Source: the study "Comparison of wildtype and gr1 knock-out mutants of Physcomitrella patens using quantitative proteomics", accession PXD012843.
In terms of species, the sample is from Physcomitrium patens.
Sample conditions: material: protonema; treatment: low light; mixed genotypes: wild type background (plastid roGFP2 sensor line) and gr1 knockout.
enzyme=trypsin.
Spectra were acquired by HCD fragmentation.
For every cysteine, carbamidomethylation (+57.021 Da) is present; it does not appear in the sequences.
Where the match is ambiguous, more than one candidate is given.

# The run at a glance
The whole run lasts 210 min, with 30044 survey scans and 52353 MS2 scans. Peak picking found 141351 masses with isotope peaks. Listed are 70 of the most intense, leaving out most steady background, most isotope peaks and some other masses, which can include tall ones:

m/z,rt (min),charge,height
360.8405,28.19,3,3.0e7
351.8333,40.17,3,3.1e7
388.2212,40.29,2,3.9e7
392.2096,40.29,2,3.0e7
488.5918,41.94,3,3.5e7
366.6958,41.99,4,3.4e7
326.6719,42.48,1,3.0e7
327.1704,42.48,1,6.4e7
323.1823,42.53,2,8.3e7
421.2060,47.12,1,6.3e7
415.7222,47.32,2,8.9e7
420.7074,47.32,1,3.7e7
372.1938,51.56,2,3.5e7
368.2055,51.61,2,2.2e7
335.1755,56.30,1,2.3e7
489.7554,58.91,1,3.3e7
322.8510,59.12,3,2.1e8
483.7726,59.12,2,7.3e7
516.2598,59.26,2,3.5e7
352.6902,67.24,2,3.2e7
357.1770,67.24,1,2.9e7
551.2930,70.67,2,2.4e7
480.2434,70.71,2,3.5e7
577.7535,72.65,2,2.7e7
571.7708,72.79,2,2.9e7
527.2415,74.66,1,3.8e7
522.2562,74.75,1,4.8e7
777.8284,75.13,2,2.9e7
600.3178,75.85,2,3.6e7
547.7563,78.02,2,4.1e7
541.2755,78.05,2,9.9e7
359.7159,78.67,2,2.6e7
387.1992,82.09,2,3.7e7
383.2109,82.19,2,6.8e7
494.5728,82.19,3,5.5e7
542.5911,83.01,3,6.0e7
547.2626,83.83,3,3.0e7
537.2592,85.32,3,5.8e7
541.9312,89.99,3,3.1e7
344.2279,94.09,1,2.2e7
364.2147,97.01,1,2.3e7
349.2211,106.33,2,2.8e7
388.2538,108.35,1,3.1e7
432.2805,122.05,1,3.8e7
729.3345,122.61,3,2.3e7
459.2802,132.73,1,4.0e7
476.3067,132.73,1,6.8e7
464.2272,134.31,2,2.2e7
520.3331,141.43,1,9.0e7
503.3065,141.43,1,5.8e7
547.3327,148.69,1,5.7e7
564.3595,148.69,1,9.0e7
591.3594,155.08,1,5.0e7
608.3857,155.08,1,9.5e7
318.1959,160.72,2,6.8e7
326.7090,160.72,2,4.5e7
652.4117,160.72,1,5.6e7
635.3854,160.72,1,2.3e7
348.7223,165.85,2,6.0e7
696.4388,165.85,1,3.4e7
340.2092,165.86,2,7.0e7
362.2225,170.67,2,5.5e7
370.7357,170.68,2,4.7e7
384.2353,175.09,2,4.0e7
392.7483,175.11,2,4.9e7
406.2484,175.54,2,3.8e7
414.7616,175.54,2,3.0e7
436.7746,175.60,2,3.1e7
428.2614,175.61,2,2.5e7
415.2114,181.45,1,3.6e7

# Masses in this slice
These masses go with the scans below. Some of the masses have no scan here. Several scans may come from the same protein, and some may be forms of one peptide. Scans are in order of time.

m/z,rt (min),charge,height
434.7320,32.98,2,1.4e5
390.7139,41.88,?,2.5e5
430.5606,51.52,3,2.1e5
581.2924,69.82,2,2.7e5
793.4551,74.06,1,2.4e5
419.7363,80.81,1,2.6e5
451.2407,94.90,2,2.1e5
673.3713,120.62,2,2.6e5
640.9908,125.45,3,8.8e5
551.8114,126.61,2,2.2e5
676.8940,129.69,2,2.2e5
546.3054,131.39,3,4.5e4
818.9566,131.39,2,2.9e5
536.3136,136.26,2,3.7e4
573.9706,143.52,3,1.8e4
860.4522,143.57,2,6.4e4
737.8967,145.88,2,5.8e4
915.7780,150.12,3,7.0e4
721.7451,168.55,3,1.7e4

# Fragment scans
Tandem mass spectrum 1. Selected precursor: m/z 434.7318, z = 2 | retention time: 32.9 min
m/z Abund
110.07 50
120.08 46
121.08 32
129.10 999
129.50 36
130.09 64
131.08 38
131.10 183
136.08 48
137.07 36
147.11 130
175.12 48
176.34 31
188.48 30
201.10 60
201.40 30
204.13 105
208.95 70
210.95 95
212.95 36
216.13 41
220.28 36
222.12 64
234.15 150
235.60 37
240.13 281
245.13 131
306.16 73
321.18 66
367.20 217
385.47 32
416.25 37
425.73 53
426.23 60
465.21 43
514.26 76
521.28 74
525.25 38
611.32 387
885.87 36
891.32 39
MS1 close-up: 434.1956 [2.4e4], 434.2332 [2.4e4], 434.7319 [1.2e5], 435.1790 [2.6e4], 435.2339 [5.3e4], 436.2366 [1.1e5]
Ions assigned: 129.10 y1-H2O; 611.32 y5; 240.13 b2-H2O; 367.20 y3; 147.11 y1; 204.13 y2; 514.26 y4; 306.16 y5++; 130.09 y1-NH3; 425.73 parent-H2O++; 136.08 imm(Y); 120.08 imm(F); 465.21 internal PFYG
What it could be: {"EKPFYGK": "95%"}
Protein: Nucleoside diphosphate kinase (PHYPA_017259, A0A2K1JLK6)

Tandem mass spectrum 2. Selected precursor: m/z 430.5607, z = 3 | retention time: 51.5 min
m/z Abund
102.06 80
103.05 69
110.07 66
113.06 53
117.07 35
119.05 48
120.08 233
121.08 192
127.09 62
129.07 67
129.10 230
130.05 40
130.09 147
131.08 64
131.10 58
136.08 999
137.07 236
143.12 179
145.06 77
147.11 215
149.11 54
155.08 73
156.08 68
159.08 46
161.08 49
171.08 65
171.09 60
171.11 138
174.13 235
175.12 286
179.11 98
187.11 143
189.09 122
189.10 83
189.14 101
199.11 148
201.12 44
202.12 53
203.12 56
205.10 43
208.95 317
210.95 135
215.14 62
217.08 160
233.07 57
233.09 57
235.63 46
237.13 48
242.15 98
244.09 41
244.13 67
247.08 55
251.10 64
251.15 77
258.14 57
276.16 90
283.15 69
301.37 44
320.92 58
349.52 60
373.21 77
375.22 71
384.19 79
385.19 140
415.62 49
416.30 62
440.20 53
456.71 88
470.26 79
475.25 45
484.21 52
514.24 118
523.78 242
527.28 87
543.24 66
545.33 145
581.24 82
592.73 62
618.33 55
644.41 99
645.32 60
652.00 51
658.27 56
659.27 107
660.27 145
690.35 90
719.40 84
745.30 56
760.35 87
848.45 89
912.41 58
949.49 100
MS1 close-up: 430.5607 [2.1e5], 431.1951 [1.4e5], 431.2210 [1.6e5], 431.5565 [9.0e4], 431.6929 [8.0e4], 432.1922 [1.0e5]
Ions assigned: 523.78 y9++; 129.10 y1-H2O; 147.11 y1; 130.09 y1-NH3; 949.49 y8; 848.45 y7; 719.40 y6; 102.06 imm(E); 145.06 b2; 244.13 b3; 416.30 y3; 349.52 y9+++; 475.25 y8++; 117.07 a2
What it could be: {"SGVPTETSDLRK": "90%"}
Protein: CASTOR/POLLUX/SYM8 ion channel conserved domain-containing protein (LOC112283644, A0A2K1KGJ5)

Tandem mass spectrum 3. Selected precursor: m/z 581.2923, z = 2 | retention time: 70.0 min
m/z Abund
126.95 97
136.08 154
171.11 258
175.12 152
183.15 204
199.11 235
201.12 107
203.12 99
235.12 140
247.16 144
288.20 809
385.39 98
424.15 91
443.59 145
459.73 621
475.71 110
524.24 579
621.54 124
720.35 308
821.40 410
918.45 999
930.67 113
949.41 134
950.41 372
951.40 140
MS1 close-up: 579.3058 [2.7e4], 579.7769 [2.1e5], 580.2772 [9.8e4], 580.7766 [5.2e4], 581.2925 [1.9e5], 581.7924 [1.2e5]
Relative to scan 2, this peptide measures about 128.09 Da lighter. Moved by the same mass, divided by the ion's charge: that scan's y3 to 288.20 (y2 here), y7 to 720.35 (y6 here), y8 to 821.40 (y7 here), y9++ to 459.73 (y8++ here).
Ions assigned: 918.45 y8; 288.20 y2; 459.73 y8++; 821.40 y7; 720.35 y6; 171.11 internal PT-CO; 199.11 internal PT; 175.12 y1
What it could be: {"SGVPTETSDLR": "99%"}
Protein: CASTOR/POLLUX/SYM8 ion channel conserved domain-containing protein (LOC112283644, A0A2K1KGJ5)

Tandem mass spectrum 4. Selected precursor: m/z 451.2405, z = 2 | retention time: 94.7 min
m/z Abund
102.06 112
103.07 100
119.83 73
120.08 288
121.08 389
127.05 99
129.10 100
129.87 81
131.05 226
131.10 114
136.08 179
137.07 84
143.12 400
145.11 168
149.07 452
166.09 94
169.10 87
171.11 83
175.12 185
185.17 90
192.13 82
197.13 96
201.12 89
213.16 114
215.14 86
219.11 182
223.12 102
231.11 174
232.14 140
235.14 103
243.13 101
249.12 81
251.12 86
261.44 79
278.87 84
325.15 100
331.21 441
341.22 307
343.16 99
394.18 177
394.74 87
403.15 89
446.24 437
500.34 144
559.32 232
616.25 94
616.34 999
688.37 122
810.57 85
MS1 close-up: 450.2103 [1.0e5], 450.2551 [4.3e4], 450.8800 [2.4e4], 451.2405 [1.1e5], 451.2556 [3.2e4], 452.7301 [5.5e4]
Ions assigned: 616.34 y6; 331.21 y3; 446.24 y4; 559.32 y5; 175.12 y1; 232.14 y2; 325.15 b4-H2O; 343.16 b4
What it could be: {"GDLGIDVGR": "99%"}
Protein: a variant or close relative of Nucleoside diphosphate kinase (PHYPA_017259, A0A2K1JLK6)

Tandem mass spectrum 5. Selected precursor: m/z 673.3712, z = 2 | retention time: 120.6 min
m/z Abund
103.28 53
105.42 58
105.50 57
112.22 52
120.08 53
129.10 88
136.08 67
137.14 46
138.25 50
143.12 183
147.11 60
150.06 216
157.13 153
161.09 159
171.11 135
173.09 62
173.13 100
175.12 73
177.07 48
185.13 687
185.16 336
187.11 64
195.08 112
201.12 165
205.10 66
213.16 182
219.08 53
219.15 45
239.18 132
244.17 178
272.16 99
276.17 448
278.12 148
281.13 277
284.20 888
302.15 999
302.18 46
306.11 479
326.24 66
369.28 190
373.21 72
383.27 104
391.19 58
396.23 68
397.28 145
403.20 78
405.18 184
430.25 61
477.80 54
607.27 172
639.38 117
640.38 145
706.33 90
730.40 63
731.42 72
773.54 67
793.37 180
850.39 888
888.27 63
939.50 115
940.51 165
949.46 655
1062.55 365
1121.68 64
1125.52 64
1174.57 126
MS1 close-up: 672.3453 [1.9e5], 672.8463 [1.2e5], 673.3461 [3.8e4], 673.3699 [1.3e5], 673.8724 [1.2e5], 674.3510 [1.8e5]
Ions assigned: 284.20 b3; 850.39 y8; 185.13 b2; 949.46 y9; 276.17 y2; 1062.55 y10; 185.16 internal VI-CO; 369.28 a4; 143.12 internal AV-CO; 213.16 internal VI; 793.37 y7; 607.27 y5; 201.12 internal VT; 157.13 a2; 397.28 b4; 171.11 internal AV; 383.27 internal AVIV; 173.13 internal VT-CO; 706.33 y6; 175.12 y1; 187.11 internal SV; 391.19 y3
What it could be: {"IAVIVGSVTDDTR": "99%"}
Protein: Large ribosomal subunit protein uL15/eL18 domain-containing protein (LOC112286733, A9S3J2)

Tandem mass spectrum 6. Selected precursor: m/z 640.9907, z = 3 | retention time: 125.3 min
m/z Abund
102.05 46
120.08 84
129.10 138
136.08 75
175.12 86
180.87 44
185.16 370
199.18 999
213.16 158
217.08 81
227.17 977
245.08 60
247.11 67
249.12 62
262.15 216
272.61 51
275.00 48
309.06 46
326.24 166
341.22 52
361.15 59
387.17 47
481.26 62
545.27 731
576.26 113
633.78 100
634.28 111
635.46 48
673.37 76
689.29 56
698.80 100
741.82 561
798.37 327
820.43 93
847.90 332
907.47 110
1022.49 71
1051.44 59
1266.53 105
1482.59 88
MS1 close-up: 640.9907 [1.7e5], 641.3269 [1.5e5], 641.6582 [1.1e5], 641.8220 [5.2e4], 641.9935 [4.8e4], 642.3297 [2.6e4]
Ions assigned: 199.18 a2; 227.17 b2; 545.27 y5; 741.82 y13++; 185.16 internal LV-CO; 847.90 y15++; 798.37 y14++; 262.15 y2; 326.24 b3; 213.16 internal LV; 576.26 y10++; 634.28 y11++ isotope; 907.47 y8; 633.78 y11++; 820.43 y7; 175.12 y1; 120.08 imm(F); 217.08 internal SE; 673.37 y6; 1022.49 y9; 245.08 internal ED; 102.05 imm(E)
What it could be: {"LLVISEDEDSFKPGESR": "99%"}
Protein: CASTOR/POLLUX/SYM8 ion channel conserved domain-containing protein (LOC112283644, A0A2K1KGJ5)

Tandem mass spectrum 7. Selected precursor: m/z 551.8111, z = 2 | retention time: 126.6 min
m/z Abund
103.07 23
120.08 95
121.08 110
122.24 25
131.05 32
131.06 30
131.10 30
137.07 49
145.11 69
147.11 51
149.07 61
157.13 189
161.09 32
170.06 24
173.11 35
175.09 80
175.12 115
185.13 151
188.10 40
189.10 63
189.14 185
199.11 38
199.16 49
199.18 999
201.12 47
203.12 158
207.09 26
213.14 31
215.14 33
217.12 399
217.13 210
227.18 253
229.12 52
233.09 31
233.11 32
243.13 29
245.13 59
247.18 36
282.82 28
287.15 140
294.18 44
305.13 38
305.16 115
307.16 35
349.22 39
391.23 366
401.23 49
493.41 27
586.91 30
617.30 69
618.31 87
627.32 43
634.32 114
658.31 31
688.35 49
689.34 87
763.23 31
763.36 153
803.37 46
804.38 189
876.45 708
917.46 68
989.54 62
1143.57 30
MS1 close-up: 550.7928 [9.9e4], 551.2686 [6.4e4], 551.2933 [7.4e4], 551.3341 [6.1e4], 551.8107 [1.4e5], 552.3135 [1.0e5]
Ions assigned: 199.18 a2; 876.45 y7; 391.23 y3; 227.18 b2; 217.13 internal PF-CO; 763.36 y6; 634.32 y5; 120.08 imm(F); 989.54 y8; 245.13 internal PF; 147.11 y1; 294.18 y2; 215.14 internal LE-CO; 243.13 internal LE
What it could be: {"LILENEPFK": "99%"}
Protein: CBS domain-containing protein (LOC112293869, A0A2K1J8G0)

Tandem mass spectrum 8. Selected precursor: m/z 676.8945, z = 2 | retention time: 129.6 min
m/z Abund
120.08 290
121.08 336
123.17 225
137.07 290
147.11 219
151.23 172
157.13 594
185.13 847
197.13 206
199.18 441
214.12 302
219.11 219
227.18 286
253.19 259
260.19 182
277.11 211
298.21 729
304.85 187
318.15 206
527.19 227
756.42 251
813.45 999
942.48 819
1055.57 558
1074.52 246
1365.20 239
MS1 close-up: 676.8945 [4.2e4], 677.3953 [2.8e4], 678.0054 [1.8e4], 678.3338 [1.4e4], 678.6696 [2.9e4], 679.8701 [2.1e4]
Ions assigned: 813.45 y9; 185.13 b2; 942.48 y10; 298.21 b3; 157.13 a2; 1055.57 y11; 199.18 internal II-CO; 227.18 internal II; 756.42 y8; 147.11 y1; 260.19 y2
What it could be: {"AIIIEGGGGPEVLK": "99%"}
Protein: Enoyl reductase (ER) domain-containing protein (LOC112289939, A9SWH3)

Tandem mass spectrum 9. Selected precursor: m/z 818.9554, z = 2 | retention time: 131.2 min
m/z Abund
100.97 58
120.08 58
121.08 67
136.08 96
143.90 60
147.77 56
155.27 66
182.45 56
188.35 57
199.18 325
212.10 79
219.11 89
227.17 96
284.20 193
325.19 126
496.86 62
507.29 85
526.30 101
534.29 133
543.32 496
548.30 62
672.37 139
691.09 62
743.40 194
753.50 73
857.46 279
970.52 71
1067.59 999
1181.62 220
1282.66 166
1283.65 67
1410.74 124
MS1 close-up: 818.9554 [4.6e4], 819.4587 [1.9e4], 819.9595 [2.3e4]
Ions assigned: 1067.59 y10; 543.32 y5; 199.18 a2; 857.46 y8; 1181.62 y11; 743.40 y7; 284.20 b3; 1282.66 y12; 672.37 y6; 534.29 y10++; 325.19 internal NPL; 1410.74 y14; 526.30 y5-NH3; 227.17 b2; 212.10 internal NP; 970.52 y9
What it could be: {"LIGATNPLNAEPGTIR": "99%"}
Protein: Nucleoside diphosphate kinase (PHYPA_017259, A0A2K1JLK6)

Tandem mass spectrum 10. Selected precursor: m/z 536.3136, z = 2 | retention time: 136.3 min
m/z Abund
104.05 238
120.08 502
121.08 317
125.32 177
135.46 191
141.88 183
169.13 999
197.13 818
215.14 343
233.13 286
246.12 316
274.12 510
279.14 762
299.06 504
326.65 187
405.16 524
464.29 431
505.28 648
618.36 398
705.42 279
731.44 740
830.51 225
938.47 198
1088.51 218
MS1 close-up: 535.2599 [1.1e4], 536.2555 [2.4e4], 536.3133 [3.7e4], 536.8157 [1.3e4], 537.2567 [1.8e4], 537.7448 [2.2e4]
Ions assigned: 731.44 y7; 505.28 y5; 120.08 imm(F); 464.29 y9++; 618.36 y6; 830.51 y8
What it could be: {"GSPVILPFGGK": "99%"}
Protein: allene-oxide cyclase (LOC112280616, A9RB27)

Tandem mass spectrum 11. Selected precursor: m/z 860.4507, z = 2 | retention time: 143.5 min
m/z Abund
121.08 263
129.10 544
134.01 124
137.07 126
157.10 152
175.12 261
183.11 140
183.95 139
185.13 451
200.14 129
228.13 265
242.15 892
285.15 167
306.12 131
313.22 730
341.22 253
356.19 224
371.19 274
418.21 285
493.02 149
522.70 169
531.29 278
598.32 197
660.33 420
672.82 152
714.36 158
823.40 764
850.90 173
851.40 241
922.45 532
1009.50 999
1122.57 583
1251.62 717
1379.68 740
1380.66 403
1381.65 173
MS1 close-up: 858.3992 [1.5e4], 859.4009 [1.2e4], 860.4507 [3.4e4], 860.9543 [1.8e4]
Ions assigned: 1009.50 y8; 242.15 b3; 823.40 y6; 1379.68 y11; 313.22 a4; 1251.62 y10; 1122.57 y9; 129.10 internal GV-CO; 922.45 y7; 185.13 b2; 660.33 y5; 418.21 y3; 531.29 y4; 371.19 internal QEL; 228.13 internal VQ; 175.12 y1; 341.22 b4; 356.19 internal AGVQ; 598.32 b6; 157.10 internal GV; 200.14 internal VQ-CO
What it could be: {"LAGVQELSVYEINER": "99%"}
Protein: allene-oxide cyclase (LOC112280616, A9RB27)

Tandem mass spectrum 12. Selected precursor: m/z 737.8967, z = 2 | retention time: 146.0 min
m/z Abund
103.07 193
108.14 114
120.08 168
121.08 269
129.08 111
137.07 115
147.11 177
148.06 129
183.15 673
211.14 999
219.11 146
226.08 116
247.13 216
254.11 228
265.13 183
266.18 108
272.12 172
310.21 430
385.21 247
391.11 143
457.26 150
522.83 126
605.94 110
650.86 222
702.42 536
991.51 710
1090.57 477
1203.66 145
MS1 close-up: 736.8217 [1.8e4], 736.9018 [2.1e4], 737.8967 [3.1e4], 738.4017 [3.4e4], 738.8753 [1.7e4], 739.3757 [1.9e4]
Ions assigned: 991.51 y9; 702.42 y6; 1090.57 y10; 310.21 internal PLV; 385.21 b4; 254.11 b3-H2O; 650.86 y12++; 147.11 y1; 272.12 b3; 1203.66 y11
What it could be: {"SSPLVSSDPTMLLK": "90%"}
Protein: CASTOR/POLLUX/SYM8 ion channel conserved domain-containing protein (LOC112283644, A0A2K1KGJ5)

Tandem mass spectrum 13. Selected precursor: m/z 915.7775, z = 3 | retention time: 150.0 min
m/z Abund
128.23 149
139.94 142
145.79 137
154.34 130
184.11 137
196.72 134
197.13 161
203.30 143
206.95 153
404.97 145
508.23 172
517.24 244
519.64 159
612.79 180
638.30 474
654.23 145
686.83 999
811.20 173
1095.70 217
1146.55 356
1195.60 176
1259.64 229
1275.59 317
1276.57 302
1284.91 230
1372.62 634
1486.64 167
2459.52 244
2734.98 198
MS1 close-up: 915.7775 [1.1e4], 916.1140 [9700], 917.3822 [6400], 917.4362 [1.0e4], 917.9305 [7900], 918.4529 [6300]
Ions assigned: 686.83 y12++; 1372.62 y12; 638.30 y11++; 1146.55 b11; 1275.59 y11; 517.24 b10++; 1259.64 b12; 508.23 b10-H2O++
What it could be: {"TRPNSDGGFTLINPPPETVFEEGDR": "60%"}
Protein: CASTOR/POLLUX/SYM8 ion channel conserved domain-containing protein (LOC112283644, A0A2K1KGJ5), if the peptide is right

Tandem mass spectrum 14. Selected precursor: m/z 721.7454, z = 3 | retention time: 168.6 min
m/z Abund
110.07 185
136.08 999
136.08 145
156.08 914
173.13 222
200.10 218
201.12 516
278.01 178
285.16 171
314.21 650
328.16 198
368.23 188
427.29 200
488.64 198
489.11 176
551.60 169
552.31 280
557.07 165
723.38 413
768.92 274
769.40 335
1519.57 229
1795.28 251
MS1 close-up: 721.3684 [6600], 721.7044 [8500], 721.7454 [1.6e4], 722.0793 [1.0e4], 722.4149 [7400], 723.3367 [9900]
Ions assigned: 156.08 y1; 314.21 b3; 201.12 b2; 173.13 a2; 427.29 b4; 368.23 y3; 110.07 imm(H)
What it could be: {"SIILLSPPGLAPHEADALVLH": "90%"}
Protein: CASTOR/POLLUX/SYM8 ion channel conserved domain-containing protein (LOC112283644, A0A2K1KGJ5)

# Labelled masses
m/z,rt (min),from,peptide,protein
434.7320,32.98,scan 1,EKPFYGK,Nucleoside diphosphate kinase (A0A2K1JLK6)
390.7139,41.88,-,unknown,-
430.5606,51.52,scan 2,SGVPTETSDLRK,CASTOR/POLLUX/SYM8 ion channel conserved domain-containing protein (A0A2K1KGJ5)
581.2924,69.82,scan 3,SGVPTETSDLR,CASTOR/POLLUX/SYM8 ion channel conserved domain-containing protein (A0A2K1KGJ5)
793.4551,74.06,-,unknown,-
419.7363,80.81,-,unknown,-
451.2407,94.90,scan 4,GDLGIDVGR,a variant or close relative of Nucleoside diphosphate kinase (A0A2K1JLK6)
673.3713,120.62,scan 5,IAVIVGSVTDDTR,Large ribosomal subunit protein uL15/eL18 domain-containing protein (A9S3J2)
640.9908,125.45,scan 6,LLVISEDEDSFKPGESR,CASTOR/POLLUX/SYM8 ion channel conserved domain-containing protein (A0A2K1KGJ5)
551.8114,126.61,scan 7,LILENEPFK,CBS domain-containing protein (A0A2K1J8G0)
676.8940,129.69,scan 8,AIIIEGGGGPEVLK,Enoyl reductase (ER) domain-containing protein (A9SWH3)
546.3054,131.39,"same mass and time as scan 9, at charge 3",LIGATNPLNAEPGTIR,Nucleoside diphosphate kinase (A0A2K1JLK6)
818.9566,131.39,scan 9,LIGATNPLNAEPGTIR,Nucleoside diphosphate kinase (A0A2K1JLK6)
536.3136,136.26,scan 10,GSPVILPFGGK,allene-oxide cyclase (A9RB27)
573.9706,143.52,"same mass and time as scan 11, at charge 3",LAGVQELSVYEINER,allene-oxide cyclase (A9RB27)
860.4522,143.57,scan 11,LAGVQELSVYEINER,allene-oxide cyclase (A9RB27)
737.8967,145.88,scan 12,SSPLVSSDPTMLLK,CASTOR/POLLUX/SYM8 ion channel conserved domain-containing protein (A0A2K1KGJ5)
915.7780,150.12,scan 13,TRPNSDGGFTLINPPPETVFEEGDR (uncertain),"CASTOR/POLLUX/SYM8 ion channel conserved domain-containing protein (A0A2K1KGJ5), if the peptide is right"
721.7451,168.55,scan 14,SIILLSPPGLAPHEADALVLH,CASTOR/POLLUX/SYM8 ion channel conserved domain-containing protein (A0A2K1KGJ5)

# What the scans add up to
- Scans 1, 4 and 9: 3 peptides of Nucleoside diphosphate kinase (PHYPA_017259, A0A2K1JLK6) or of its close relatives.
- Scans 2, 3, 6, 12 and 14: 5 peptides of CASTOR/POLLUX/SYM8 ion channel conserved domain-containing protein (LOC112283644, A0A2K1KGJ5). These scans cover residues 345-356, 364-384, 433-446 and 547-563 of its 825 residues. Scan 13 may belong here too.
- Scans 10 and 11: 2 peptides of allene-oxide cyclase (LOC112280616, A9RB27). These scans cover residues 8-22 and 25-35 of its 188 residues.